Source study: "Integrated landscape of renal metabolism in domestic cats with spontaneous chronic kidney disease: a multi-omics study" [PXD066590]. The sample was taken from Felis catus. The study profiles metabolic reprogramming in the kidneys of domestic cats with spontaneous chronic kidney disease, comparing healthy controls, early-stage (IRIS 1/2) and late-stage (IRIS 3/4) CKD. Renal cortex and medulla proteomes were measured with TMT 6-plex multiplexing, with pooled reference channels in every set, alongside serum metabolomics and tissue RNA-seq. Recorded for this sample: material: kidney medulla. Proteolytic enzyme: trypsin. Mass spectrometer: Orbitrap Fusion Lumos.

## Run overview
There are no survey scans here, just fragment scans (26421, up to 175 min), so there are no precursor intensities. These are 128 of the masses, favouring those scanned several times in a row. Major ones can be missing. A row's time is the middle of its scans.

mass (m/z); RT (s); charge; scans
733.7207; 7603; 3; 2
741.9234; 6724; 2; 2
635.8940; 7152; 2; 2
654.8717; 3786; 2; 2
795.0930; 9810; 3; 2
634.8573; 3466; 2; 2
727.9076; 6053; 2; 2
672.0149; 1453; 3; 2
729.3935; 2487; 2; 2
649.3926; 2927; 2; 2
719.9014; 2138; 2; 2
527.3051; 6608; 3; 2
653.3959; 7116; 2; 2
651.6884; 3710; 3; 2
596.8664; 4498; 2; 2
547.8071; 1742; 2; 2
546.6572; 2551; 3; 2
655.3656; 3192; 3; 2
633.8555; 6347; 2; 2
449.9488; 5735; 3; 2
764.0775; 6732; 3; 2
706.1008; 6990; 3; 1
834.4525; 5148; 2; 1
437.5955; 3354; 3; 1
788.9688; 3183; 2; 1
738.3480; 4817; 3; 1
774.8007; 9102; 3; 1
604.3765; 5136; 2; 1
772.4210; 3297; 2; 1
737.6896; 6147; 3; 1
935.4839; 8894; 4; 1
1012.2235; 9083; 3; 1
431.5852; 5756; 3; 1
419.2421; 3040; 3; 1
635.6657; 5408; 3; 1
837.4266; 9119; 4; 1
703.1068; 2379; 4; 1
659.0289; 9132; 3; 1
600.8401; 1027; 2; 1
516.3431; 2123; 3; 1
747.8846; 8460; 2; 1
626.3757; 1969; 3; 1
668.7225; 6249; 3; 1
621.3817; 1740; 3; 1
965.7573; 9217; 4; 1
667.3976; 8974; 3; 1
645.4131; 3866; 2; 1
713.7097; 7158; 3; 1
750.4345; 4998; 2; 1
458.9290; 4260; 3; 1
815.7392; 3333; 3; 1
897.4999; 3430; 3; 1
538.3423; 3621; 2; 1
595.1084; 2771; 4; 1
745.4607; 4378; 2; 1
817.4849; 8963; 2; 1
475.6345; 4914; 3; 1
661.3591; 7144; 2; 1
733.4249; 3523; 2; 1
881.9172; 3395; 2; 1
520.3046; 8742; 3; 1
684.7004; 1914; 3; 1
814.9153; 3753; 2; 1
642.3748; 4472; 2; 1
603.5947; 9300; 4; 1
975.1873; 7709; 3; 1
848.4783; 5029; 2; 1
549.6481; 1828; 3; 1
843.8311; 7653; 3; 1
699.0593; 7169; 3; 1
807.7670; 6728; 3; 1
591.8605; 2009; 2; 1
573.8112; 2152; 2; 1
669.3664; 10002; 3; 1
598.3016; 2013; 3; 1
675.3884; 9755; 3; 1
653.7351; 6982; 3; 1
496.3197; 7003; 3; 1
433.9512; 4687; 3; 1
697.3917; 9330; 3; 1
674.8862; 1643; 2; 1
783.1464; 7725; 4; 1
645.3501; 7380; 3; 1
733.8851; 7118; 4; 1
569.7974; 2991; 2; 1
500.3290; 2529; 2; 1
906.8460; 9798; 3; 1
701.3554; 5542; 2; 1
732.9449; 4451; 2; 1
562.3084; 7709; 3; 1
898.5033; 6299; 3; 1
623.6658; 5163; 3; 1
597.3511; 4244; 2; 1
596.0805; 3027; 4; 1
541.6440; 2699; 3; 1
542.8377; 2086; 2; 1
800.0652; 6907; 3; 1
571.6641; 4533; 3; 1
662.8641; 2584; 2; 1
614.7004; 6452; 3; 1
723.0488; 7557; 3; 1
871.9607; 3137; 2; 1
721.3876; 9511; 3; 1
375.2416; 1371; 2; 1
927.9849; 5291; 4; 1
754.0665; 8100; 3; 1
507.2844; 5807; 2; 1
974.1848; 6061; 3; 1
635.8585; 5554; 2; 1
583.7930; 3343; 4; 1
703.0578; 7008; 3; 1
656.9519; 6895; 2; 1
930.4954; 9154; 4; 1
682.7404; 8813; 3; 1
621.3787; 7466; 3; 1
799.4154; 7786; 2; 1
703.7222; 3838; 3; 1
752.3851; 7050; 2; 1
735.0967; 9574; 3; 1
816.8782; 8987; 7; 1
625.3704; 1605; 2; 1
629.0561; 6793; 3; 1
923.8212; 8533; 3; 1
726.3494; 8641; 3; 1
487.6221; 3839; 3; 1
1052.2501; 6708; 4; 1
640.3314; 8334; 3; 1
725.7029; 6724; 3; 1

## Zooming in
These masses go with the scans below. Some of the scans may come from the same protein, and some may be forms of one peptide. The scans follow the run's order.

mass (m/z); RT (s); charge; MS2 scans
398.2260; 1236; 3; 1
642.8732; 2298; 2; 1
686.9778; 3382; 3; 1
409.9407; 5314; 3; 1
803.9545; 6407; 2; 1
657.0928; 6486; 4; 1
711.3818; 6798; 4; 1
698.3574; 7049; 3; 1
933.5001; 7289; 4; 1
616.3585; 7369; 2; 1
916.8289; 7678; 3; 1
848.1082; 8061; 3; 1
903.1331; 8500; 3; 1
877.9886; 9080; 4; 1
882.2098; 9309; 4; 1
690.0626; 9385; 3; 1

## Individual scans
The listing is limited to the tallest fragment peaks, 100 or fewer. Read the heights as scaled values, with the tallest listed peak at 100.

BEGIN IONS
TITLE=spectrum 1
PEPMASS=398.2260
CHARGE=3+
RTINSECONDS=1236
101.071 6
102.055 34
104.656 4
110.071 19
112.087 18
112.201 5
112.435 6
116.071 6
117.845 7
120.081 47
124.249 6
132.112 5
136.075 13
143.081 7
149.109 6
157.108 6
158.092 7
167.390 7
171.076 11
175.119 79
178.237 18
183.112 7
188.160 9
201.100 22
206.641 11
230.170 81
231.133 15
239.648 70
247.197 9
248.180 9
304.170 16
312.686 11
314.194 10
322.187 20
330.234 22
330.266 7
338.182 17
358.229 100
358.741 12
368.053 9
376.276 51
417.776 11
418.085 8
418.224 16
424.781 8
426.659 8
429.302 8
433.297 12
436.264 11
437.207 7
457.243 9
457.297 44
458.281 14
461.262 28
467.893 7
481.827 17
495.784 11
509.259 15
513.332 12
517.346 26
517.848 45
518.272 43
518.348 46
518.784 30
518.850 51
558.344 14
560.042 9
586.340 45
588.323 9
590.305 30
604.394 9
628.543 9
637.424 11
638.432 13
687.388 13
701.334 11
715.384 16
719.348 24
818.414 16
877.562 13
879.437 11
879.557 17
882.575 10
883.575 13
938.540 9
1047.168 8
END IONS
Leading candidate: (tmt)-QVEEFRR [95%]
Protein: Apolipoprotein A-IV (APOA4, M3W955)
Assigned peaks: 358.229 -> b1, 230.170 -> whole tag, 175.119 -> y1, 239.648 -> y3^2, 120.081 -> imm F, 586.340 -> b3, 457.297 -> b2, 102.055 -> imm E, 590.305 -> y4-17, 461.262 -> y3-17, 719.348 -> y5-17, 330.234 -> a1, 112.087 -> imm R-17, 304.170 -> y4^2, 418.224 -> y6^2, 818.414 -> y6-17, 715.384 -> b4, 231.133 -> y3-17^2, 558.344 -> a3, 687.388 -> a4, 314.194 -> y2-17, 429.302 -> a2, 158.092 -> y1-17, 101.071 -> imm Q, 157.108 -> y1-18

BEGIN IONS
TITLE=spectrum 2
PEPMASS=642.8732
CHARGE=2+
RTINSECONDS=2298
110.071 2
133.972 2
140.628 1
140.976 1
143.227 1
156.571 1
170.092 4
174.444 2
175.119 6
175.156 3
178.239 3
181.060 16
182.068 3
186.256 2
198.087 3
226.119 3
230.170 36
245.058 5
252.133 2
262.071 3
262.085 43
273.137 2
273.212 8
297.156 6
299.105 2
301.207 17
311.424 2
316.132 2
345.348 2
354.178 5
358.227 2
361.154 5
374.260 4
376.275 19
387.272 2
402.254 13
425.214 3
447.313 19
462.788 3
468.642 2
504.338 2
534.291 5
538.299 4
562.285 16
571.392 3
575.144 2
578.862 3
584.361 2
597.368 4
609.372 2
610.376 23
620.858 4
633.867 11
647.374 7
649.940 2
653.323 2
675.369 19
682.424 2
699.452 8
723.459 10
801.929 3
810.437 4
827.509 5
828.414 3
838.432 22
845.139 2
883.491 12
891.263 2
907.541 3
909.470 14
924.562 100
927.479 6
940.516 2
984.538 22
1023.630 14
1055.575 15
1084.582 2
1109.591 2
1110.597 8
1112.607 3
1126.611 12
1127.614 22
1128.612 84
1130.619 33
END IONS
Leading candidate: (tmt)-ATC(cam)LYAK(tmt) [99%]
Protein: Lysosome-associated membrane glycoprotein 2 (LAMP2, A0ABI7VVB5)
Assigned peaks: 230.170 -> whole tag, 610.376 -> y3, 838.432 -> b5, 984.538 -> y6, 675.369 -> b4, 376.275 -> y1, 447.313 -> y2, 301.207 -> b1, 562.285 -> b3, 909.470 -> b6, 402.254 -> b2, 883.491 -> y5, 633.867 -> precursor-18^2, 723.459 -> y4, 273.212 -> a1, 647.374 -> a4, 534.291 -> a3, 810.437 -> a5, 374.260 -> a2

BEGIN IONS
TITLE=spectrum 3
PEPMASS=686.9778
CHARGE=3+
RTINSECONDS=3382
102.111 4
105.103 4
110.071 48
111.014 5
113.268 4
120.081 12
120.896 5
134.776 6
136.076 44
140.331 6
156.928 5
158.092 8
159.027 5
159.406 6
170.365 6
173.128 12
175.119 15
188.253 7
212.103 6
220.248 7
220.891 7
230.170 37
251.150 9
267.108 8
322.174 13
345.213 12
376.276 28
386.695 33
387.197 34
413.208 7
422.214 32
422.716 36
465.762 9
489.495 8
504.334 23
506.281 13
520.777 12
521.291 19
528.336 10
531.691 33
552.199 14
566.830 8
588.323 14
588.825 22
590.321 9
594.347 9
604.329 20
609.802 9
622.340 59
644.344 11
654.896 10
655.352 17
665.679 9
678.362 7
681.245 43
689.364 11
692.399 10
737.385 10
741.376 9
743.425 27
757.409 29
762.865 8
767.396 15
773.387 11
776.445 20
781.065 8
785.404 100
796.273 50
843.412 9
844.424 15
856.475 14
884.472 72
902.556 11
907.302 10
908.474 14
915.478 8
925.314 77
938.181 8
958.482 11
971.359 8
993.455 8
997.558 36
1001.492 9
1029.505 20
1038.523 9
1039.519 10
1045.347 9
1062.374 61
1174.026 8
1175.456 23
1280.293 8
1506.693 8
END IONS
Leading candidate: (tmt)-SGFTYVLHEDEC(cam)C(cam)GR [99%]
Protein: von Willebrand factor (VWF, A0ABI7ZWC1)
Assigned peaks: 785.404 -> b5, 925.314 -> y7, 884.472 -> b6, 1062.374 -> y8, 622.340 -> b4, 796.273 -> y6, 110.071 -> imm H, 136.076 -> imm Y, 681.245 -> y5, 230.170 -> whole tag, 997.558 -> b7, 531.691 -> y8^2, 757.409 -> a5, 1175.456 -> y9, 604.329 -> b4-18, 521.291 -> b3, 175.119 -> y1, 767.396 -> b5-18, 552.199 -> y4, 856.475 -> a6, 120.081 -> imm F, 907.302 -> y7-18, 1045.347 -> y8-17, 251.150 -> internal LH, 594.347 -> a4, 267.108 -> internal HE, 158.092 -> y1-17

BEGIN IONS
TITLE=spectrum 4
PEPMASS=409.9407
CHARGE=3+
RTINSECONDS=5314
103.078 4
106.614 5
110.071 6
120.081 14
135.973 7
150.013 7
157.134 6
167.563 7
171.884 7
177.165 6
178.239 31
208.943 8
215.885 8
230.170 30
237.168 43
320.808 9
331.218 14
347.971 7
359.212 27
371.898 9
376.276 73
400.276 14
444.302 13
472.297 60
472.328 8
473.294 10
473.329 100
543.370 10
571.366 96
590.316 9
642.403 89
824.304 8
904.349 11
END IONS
Leading candidate: (tmt)-ELVALPK(tmt) [98%]
Protein: Leucine rich repeat containing 59 (LRRC59, A0ABI8ADK7)
Assigned peaks: 473.329 -> y2, 571.366 -> b3, 642.403 -> b4, 376.276 -> y1, 472.297 -> b2, 237.168 -> y2^2, 230.170 -> whole tag, 359.212 -> b1, 331.218 -> a1, 444.302 -> a2, 543.370 -> a3

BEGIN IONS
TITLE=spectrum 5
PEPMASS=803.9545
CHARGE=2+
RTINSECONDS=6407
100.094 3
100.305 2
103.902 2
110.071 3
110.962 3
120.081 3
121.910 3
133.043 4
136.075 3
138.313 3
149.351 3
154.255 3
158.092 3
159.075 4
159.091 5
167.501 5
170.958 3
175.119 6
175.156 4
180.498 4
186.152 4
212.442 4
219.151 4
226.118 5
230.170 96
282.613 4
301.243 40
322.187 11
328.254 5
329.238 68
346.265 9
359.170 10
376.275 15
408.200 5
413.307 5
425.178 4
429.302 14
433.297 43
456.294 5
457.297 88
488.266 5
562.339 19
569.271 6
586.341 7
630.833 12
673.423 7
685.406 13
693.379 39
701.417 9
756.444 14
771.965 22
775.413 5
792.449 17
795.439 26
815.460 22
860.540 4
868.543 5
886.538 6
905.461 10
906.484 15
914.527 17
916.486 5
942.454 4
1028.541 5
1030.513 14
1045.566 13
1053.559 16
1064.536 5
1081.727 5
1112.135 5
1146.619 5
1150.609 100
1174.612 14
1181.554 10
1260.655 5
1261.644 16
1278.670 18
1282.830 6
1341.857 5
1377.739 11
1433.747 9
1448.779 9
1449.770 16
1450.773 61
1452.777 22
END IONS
Leading candidate: (tmt)-VQPFNVMEGK(tmt) [99%]
Protein: Lysosome-associated membrane glycoprotein 2 (LAMP2, A0ABI7VVB5)
Assigned peaks: 1150.609 -> y8, 230.170 -> whole tag, 457.297 -> b2, 329.238 -> b1, 433.297 -> y2, 301.243 -> a1, 693.379 -> y4, 795.439 -> precursor-17^2, 815.460 -> b5, 562.339 -> y3, 1278.670 -> y9, 914.527 -> b6, 792.449 -> y5, 1261.644 -> y9-17, 1053.559 -> y7, 376.275 -> y1, 906.484 -> y6, 1174.612 -> b8, 429.302 -> a2, 1045.566 -> b7, 630.833 -> y9-18^2, 359.170 -> internal PFN, 701.417 -> b4, 673.423 -> a4, 886.538 -> a6, 1146.619 -> a8, 1260.655 -> y9-18, 1028.541 -> b7-17, 226.118 -> internal QP, 120.081 -> imm F

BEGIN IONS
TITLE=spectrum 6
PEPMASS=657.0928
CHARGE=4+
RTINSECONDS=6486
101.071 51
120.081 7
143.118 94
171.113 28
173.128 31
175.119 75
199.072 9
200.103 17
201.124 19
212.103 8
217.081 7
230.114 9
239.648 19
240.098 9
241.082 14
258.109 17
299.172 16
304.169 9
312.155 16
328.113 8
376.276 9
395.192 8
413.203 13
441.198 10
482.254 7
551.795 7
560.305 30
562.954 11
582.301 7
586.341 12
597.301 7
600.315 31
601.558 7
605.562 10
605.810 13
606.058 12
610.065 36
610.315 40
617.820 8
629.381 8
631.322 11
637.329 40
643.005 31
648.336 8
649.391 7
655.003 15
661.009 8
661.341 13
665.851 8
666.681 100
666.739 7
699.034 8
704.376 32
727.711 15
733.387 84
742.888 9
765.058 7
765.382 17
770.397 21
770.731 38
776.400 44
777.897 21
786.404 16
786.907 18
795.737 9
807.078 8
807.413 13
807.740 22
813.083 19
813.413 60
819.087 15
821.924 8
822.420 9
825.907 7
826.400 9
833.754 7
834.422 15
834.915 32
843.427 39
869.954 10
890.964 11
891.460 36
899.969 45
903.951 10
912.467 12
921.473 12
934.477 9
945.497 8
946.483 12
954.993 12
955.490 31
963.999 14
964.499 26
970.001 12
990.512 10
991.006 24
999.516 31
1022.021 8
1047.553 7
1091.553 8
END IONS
Against scan 1, this peptide measures about 1432.69 Da heavier. Shared peaks include scan 1's y1, y3^2 and y4^2.
Leading candidate: GLQESLAQLNSHLDRQVEEFRR [99%]
Protein: Apolipoprotein A-IV (APOA4, M3W955)
Assigned peaks: 666.681 -> y16^3, 143.118 -> a2, 733.387 -> y18^3, 175.119 -> y1, 101.071 -> imm Q, 899.969 -> y14^2, 776.400 -> y19^3, 610.315 -> b6-18, 843.427 -> y13^2, 891.460 -> y14-17^2, 834.915 -> y13-17^2, 704.376 -> y17^3, 643.005 -> y15^3, 999.516 -> y16^2, 955.490 -> y15-17^2, 173.128 -> internal SL-28, 600.315 -> y14^3, 560.305 -> y8^2, 171.113 -> b2, 964.499 -> y15^2 isotope, 991.006 -> y16-17^2, 777.897 -> y12-17^2, 201.124 -> internal SL, 239.648 -> y3^2, 786.907 -> y12^2 isotope, 258.109 -> internal QE, 200.103 -> internal AQ, 299.172 -> b3, 786.404 -> y12^2, 819.087 -> y20^3, 834.422 -> y13-18^2, 963.999 -> y15^2, 946.483 -> y7-17, 954.993 -> y15-18^2, 890.964 -> y14-18^2, 990.512 -> y16-18^2, 230.114 -> internal QE-28, 199.072 -> internal ES-18, 240.098 -> internal QE-18, 304.169 -> y4^2, 742.888 -> y11^2, 665.851 -> y10-17^2, 617.820 -> y9^2, 945.497 -> b17^2, 482.254 -> y7^2, 1047.553 -> y17-17^2, 120.081 -> imm F, 551.795 -> y8-17^2, 217.081 -> internal ES

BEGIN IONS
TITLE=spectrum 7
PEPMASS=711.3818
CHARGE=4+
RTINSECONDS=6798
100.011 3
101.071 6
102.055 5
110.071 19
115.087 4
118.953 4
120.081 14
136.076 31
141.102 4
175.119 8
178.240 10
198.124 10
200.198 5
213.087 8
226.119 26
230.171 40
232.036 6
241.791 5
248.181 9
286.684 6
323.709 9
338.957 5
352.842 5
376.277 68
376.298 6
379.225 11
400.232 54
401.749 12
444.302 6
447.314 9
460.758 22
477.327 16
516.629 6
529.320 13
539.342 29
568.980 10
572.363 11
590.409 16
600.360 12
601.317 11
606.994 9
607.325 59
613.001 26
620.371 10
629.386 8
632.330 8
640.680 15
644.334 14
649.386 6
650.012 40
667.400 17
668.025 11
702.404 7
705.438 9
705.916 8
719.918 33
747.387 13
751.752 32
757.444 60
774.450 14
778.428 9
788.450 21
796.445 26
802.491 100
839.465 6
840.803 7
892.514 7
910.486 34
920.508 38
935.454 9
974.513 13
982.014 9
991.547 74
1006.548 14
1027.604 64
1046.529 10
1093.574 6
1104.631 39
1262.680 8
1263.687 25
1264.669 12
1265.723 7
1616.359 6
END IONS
Leading candidate: (tmt)-LADALQELRAQHEDQVEQYK(tmt) [99%]
Protein: Lamin A/C (LMNA, A0ABI7X8J7)
Assigned peaks: 376.277 -> y1, 607.325 -> b14^3, 650.012 -> b15^3, 230.171 -> whole tag, 910.486 -> b14^2, 719.918 -> b11^2, 136.076 -> imm Y, 539.342 -> y2, 796.445 -> y4, 788.450 -> b12^2, 110.071 -> imm H, 667.400 -> y3, 1006.548 -> y6-17, 974.513 -> b15^2, 529.320 -> b3, 600.360 -> b4, 572.363 -> a4, 620.371 -> b9^2, 568.980 -> b13^3, 778.428 -> y4-18, 101.071 -> imm Q, 649.386 -> y3-18, 102.055 -> imm E

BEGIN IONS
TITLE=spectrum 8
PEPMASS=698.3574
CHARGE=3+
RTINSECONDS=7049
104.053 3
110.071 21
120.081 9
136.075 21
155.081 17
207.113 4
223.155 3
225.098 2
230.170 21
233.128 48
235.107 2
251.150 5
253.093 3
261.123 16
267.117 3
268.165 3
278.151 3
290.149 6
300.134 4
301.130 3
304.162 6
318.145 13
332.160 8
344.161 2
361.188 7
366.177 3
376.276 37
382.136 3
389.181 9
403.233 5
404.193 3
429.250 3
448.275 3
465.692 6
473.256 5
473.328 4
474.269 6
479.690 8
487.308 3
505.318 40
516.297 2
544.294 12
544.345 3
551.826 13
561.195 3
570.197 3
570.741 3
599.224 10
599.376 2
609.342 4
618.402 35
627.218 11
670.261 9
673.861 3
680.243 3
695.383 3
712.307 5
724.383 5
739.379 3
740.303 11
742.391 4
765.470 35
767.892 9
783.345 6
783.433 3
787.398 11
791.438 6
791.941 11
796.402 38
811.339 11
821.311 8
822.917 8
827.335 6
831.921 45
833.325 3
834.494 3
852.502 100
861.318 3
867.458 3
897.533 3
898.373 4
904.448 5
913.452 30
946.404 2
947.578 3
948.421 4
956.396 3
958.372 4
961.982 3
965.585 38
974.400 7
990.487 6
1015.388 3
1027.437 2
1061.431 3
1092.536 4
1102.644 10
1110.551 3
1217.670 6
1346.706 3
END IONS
Leading candidate: LGPYAGGMEDHLSFLEK(tmt) [99%]
Protein: Apolipoprotein A-IV (APOA4, M3W955)
Assigned peaks: 852.502 -> y5, 233.128 -> internal PY-28, 831.921 -> y13^2, 505.318 -> y2, 796.402 -> y12^2, 965.585 -> y6, 376.276 -> y1, 765.470 -> y4, 618.402 -> y3, 913.452 -> y14^2, 136.075 -> imm Y, 230.170 -> whole tag, 110.071 -> imm H, 155.081 -> internal GP, 261.123 -> internal PY, 318.145 -> internal GPY, 551.826 -> y7^2, 787.398 -> y12-18^2, 1102.644 -> y7, 389.181 -> internal GPYA, 767.892 -> y11^2, 120.081 -> imm F, 332.160 -> internal PYA, 822.917 -> y13-18^2, 1217.670 -> y8, 990.487 -> y16^2, 904.448 -> y14-18^2, 251.150 -> internal HL, 609.342 -> y8^2, 207.113 -> internal YA-28, 104.053 -> imm M, 366.177 -> internal DHL, 382.136 -> internal EDH, 673.861 -> y9^2, 487.308 -> y2-18, 253.093 -> internal DH, 961.982 -> y15^2, 268.165 -> b3, 947.578 -> y6-18, 223.155 -> internal HL-28, 739.379 -> y10^2, 1346.706 -> y9, 834.494 -> y5-18, 235.107 -> internal YA, 225.098 -> internal DH-28

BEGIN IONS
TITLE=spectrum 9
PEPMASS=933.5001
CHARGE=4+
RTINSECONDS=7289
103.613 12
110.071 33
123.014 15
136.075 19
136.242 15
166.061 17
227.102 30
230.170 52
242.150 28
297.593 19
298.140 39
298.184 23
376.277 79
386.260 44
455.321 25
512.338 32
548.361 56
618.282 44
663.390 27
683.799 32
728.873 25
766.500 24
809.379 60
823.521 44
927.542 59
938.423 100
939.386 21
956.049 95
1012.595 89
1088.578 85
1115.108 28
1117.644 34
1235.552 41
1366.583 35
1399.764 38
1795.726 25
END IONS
Leading candidate: VHVSEEGAEPEAMLEVLGPK(tmt)PALPAGTEDTAK(tmt) [90%]
Protein: Gelsolin (GSN, Q3SX14, Bos taurus), a common contaminant
Assigned peaks: 938.423 -> b9, 956.049 -> y15^2, 1012.595 -> y16^2, 376.277 -> y1, 809.379 -> b8, 927.542 -> y14^2, 548.361 -> y3, 230.170 -> whole tag, 618.282 -> b12^2, 1235.552 -> b12, 298.140 -> internal AEP, 1399.764 -> y12, 1117.644 -> y18-18^2, 110.071 -> imm H, 512.338 -> internal GPK(tmt), 683.799 -> b13^2, 227.102 -> internal EP, 663.390 -> y4, 455.321 -> internal PK(tmt)

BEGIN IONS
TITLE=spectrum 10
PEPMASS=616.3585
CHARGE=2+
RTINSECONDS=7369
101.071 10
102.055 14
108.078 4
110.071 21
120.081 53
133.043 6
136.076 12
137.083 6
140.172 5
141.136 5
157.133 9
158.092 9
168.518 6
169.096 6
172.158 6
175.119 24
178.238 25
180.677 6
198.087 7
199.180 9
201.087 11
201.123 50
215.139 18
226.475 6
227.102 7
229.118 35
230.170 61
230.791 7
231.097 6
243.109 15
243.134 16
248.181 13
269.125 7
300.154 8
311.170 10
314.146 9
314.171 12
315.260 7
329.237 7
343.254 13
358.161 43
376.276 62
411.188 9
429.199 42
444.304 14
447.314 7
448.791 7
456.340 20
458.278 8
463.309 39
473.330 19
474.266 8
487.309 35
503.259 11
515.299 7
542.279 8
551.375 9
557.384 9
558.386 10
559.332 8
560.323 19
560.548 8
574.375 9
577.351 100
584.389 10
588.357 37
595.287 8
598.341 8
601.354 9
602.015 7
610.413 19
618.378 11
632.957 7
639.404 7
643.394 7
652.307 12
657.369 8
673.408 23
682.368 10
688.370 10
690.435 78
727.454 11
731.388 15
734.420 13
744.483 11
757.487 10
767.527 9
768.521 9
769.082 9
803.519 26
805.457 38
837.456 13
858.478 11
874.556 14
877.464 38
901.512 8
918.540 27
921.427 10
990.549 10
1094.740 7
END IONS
Leading candidate: DLEALLNSK(tmt) [99%]
Protein: Lamin A/C (LMNA, A0ABI7X8J7)
Assigned peaks: 577.351 -> y3, 690.435 -> y4, 376.276 -> y1, 230.170 -> whole tag, 201.123 -> a2, 358.161 -> b3, 429.199 -> b4, 463.309 -> y2, 229.118 -> b2, 803.519 -> y5, 673.408 -> y4-17, 560.323 -> y3-17, 102.055 -> imm E, 874.556 -> y6, 314.171 -> internal LEA, 411.188 -> b4-18, 542.279 -> b5

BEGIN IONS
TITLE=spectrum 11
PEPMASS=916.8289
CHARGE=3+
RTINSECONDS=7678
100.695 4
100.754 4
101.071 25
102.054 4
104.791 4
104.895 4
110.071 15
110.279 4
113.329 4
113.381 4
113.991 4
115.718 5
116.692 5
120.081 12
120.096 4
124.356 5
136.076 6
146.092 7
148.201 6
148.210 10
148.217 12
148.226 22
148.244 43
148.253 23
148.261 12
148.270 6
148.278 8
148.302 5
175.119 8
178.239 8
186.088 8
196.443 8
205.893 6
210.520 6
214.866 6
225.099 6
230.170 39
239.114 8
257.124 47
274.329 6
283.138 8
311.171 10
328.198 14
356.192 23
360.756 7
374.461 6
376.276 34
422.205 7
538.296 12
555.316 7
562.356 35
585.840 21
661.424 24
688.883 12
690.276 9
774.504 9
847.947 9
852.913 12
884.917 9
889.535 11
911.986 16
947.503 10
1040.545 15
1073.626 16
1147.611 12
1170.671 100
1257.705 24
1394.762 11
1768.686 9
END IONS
Leading candidate: AGQVVTIWAAGAGATHSPPSDLVWK(tmt) [99%]
Protein: Lamin A/C (LMNA, A0ABI7X8J7)
Assigned peaks: 1170.671 -> y8, 257.124 -> b3, 230.170 -> whole tag, 562.356 -> y2, 376.276 -> y1, 101.071 -> a2, 1257.705 -> y9, 661.424 -> y3, 356.192 -> b4, 585.840 -> y8^2, 1073.626 -> y7, 911.986 -> y16^2, 110.071 -> imm H, 1040.545 -> y18^2, 328.198 -> a4, 538.296 -> b6-18, 688.883 -> y10-18^2, 1147.611 -> y20^2, 1394.762 -> y10, 889.535 -> y5, 947.503 -> y17^2, 774.504 -> y4, 186.088 -> internal GQ, 239.114 -> b3-18, 225.099 -> internal HS

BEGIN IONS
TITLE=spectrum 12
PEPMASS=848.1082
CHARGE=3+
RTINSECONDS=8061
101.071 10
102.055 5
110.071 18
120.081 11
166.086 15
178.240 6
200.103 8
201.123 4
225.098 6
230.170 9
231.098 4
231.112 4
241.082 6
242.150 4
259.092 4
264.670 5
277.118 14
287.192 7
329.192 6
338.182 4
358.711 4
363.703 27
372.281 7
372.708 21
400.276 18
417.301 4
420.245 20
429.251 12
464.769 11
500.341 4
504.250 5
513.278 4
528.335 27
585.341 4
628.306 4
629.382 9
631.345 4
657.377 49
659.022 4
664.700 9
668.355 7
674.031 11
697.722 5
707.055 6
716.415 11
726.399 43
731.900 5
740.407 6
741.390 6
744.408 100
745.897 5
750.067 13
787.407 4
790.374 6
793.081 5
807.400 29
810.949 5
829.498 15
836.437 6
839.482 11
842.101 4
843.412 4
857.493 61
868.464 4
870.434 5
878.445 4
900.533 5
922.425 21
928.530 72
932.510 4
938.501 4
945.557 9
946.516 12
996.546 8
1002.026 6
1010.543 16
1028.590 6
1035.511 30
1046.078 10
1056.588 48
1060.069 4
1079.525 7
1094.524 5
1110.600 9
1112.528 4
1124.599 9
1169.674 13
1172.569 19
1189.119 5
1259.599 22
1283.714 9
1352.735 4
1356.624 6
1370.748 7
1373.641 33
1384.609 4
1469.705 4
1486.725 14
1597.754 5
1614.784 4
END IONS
Leading candidate: (tmt)-GLQESLAQLNSHLDRQVEEF [99%]
Protein: Apolipoprotein A-IV (APOA4, M3W955)
Assigned peaks: 744.408 -> b5, 928.530 -> b7, 857.493 -> b6, 657.377 -> b4, 1056.588 -> b8, 726.399 -> b5-18, 1373.641 -> y11, 1035.511 -> y8, 807.400 -> y6, 528.335 -> b3, 1259.599 -> y10, 922.425 -> y7, 1172.569 -> y9, 400.276 -> b2, 110.071 -> imm H, 1010.543 -> b16^2, 166.086 -> y1, 829.498 -> a6, 277.118 -> y2-18, 1486.725 -> y12, 1169.674 -> b9, 946.516 -> b15^2, 839.482 -> b6-18, 120.081 -> imm F, 716.415 -> a5, 101.071 -> imm Q, 1283.714 -> b10, 230.170 -> whole tag, 629.382 -> a4, 1124.599 -> b18^2, 200.103 -> internal AQ, 1370.748 -> b11, 287.192 -> b1, 372.281 -> a2, 1356.624 -> y11-17, 1028.590 -> a8, 225.098 -> internal SH, 241.082 -> internal EE-18, 1002.026 -> b16-17^2, 790.374 -> y6-17, 1597.754 -> y13-17, 900.533 -> a7, 102.055 -> imm E, 810.949 -> b13^2, 1189.119 -> b19^2, 745.897 -> b12-17^2, 259.092 -> internal EE, 513.278 -> internal LDRQ, 868.464 -> b14^2, 231.098 -> internal EE-28, 843.412 -> y14^2, 1614.784 -> y13, 201.123 -> internal SL, 500.341 -> a3, 842.101 -> precursor-18^3, 1060.069 -> b17^2, 338.182 -> internal SHL, 1352.735 -> b11-18, 1469.705 -> y12-17, 242.150 -> internal LQ

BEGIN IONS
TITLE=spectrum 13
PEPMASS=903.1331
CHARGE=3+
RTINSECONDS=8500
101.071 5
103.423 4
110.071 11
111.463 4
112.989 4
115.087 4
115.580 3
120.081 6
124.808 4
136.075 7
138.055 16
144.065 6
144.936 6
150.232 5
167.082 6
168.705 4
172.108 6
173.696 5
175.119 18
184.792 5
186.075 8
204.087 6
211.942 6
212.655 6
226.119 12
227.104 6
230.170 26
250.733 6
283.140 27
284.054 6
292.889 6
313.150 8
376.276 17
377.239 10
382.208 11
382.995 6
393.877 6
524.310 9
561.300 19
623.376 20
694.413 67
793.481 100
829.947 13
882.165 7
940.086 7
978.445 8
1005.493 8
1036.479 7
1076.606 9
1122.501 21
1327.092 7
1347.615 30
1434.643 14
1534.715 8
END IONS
Leading candidate: (tmt)-FFVAVPGQVVSPQSGSGGTDLTGDR [90%]
Protein: Sperm associated antigen 9 (SPAG9, A0ABI7Y9C1)
Assigned peaks: 793.481 -> b5, 694.413 -> b4, 1347.615 -> y14, 283.140 -> internal PGQ, 230.170 -> whole tag, 1122.501 -> y12, 623.376 -> b3, 561.300 -> y5, 175.119 -> y1, 1434.643 -> y15, 226.119 -> internal PQ, 382.208 -> internal VPGQ, 377.239 -> b1, 524.310 -> b2, 978.445 -> y10, 313.150 -> internal SPQ, 120.081 -> imm F, 101.071 -> imm Q

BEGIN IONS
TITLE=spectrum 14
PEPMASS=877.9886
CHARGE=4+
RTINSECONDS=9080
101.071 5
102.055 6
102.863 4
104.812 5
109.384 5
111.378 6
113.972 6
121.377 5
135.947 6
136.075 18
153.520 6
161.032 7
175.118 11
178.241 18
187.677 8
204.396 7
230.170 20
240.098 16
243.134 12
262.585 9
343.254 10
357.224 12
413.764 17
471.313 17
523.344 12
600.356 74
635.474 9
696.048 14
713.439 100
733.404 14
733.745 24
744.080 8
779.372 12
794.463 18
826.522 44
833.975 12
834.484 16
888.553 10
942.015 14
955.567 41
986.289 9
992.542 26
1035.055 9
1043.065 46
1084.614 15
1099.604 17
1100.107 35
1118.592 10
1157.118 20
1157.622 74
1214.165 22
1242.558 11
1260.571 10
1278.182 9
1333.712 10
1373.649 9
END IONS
Leading candidate: (tmt)-IQEIIEQLDITTSEYEK(tmt)EK(tmt)LNER [99%]
Protein: 60 kDa heat shock protein, mitochondrial (A0ABI7YC12)
Assigned peaks: 713.439 -> b4, 600.356 -> b3, 1043.065 -> y13^2, 826.522 -> b5, 955.567 -> b6, 1100.107 -> y14^2 isotope, 992.542 -> y12^2, 733.745 -> y14^3 isotope, 230.170 -> whole tag, 1157.118 -> y15^2, 136.075 -> imm Y, 1099.604 -> y14^2, 471.313 -> b2, 834.484 -> y9^2 isotope, 942.015 -> y11^2, 733.404 -> y14^3, 833.975 -> y9^2, 243.134 -> internal EI, 175.118 -> y1, 1333.712 -> y18-17^2, 343.254 -> b1, 888.553 -> y5, 102.055 -> imm E, 101.071 -> imm Q

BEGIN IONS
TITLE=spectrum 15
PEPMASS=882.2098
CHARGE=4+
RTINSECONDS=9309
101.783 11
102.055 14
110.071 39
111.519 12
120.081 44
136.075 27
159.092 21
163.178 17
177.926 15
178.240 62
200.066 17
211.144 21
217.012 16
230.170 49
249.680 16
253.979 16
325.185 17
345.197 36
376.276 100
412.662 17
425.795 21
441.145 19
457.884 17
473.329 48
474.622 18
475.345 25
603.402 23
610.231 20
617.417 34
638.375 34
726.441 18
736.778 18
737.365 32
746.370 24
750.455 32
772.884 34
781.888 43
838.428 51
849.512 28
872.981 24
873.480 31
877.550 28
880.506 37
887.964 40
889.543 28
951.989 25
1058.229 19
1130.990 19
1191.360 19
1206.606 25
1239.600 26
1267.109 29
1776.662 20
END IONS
Leading candidate: (tmt)-LEQEFTEHFTAIVQGDTLEDIYNQVK(tmt) [90%]
Protein: Disks large homolog 1 (DLG1, A0ABI7X870)
Assigned peaks: 376.276 -> y1, 838.428 -> b12^2, 230.170 -> whole tag, 120.081 -> imm F, 781.888 -> b11^2, 887.964 -> b13^2, 110.071 -> imm H, 880.506 -> y5, 772.884 -> b11-18^2, 737.365 -> b10-18^2, 1267.109 -> b20^2, 136.075 -> imm Y, 951.989 -> b14^2, 475.345 -> y2, 746.370 -> b10^2, 603.402 -> y3, 102.055 -> imm E

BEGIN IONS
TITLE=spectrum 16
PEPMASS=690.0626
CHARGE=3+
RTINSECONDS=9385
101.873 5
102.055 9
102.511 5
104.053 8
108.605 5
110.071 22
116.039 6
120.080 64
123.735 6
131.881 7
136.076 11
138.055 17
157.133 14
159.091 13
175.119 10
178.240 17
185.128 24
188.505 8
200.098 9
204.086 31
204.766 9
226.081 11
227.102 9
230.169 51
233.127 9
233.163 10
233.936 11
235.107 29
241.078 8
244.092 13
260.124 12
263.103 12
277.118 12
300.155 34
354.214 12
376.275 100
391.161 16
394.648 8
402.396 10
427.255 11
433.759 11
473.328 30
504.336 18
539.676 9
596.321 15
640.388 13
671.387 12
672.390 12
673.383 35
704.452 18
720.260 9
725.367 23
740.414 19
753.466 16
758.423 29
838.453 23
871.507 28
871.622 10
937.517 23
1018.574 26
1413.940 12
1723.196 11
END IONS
Leading candidate: (tmt)-VNIDSIFIVLEAGVGHR [99%]
Protein: Vacuolar protein sorting 13 homolog A (VPS13A, A0ABI7YWS2)
Assigned peaks: 120.080 -> imm F, 230.169 -> whole tag, 758.423 -> b5, 871.507 -> b6, 1018.574 -> b7, 725.367 -> y7, 937.517 -> y9, 838.453 -> y8, 110.071 -> imm H, 740.414 -> b5-18, 596.321 -> y6, 671.387 -> b4, 175.119 -> y1, 102.055 -> imm E

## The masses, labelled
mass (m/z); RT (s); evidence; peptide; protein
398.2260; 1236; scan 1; (tmt)-QVEEFRR; APOA4
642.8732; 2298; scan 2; (tmt)-ATC(cam)LYAK(tmt); LAMP2
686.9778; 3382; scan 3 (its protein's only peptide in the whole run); (tmt)-SGFTYVLHEDEC(cam)C(cam)GR; VWF (rests on one peptide)
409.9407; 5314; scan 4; (tmt)-ELVALPK(tmt); LRRC59
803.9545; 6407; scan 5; (tmt)-VQPFNVMEGK(tmt); LAMP2
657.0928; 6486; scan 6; GLQESLAQLNSHLDRQVEEFRR; APOA4
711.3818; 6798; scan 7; (tmt)-LADALQELRAQHEDQVEQYK(tmt); LMNA
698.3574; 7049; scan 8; LGPYAGGMEDHLSFLEK(tmt); APOA4
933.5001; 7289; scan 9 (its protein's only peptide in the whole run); VHVSEEGAEPEAMLEVLGPK(tmt)PALPAGTEDTAK(tmt); GSN of Bos taurus, a contaminant (rests on one peptide)
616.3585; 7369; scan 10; DLEALLNSK(tmt); LMNA
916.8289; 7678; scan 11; AGQVVTIWAAGAGATHSPPSDLVWK(tmt); LMNA
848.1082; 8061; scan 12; (tmt)-GLQESLAQLNSHLDRQVEEF; APOA4
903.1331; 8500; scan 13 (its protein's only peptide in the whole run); (tmt)-FFVAVPGQVVSPQSGSGGTDLTGDR; SPAG9 (rests on one peptide)
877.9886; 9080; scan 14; (tmt)-IQEIIEQLDITTSEYEK(tmt)EK(tmt)LNER; 60 kDa heat shock protein, mitochondrial (A0ABI7YC12)
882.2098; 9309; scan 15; (tmt)-LEQEFTEHFTAIVQGDTLEDIYNQVK(tmt); DLG1
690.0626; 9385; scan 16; (tmt)-VNIDSIFIVLEAGVGHR; VPS13A

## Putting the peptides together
- Scans 1, 6, 8 and 12: 4 peptides of Apolipoprotein A-IV (APOA4, M3W955). These scans cover residues 284-305 and 329-345 of its 382 residues.
- Scans 2 and 5: 2 peptides of Lysosome-associated membrane glycoprotein 2 (LAMP2, A0ABI7VVB5). These scans cover residues 97-103 and 411-420 of its 516 residues.
- Scans 7, 10 and 11: 3 peptides of Lamin A/C (LMNA, A0ABI7X8J7). These scans cover residues 136-144, 241-260 and 491-515 of its 634 residues.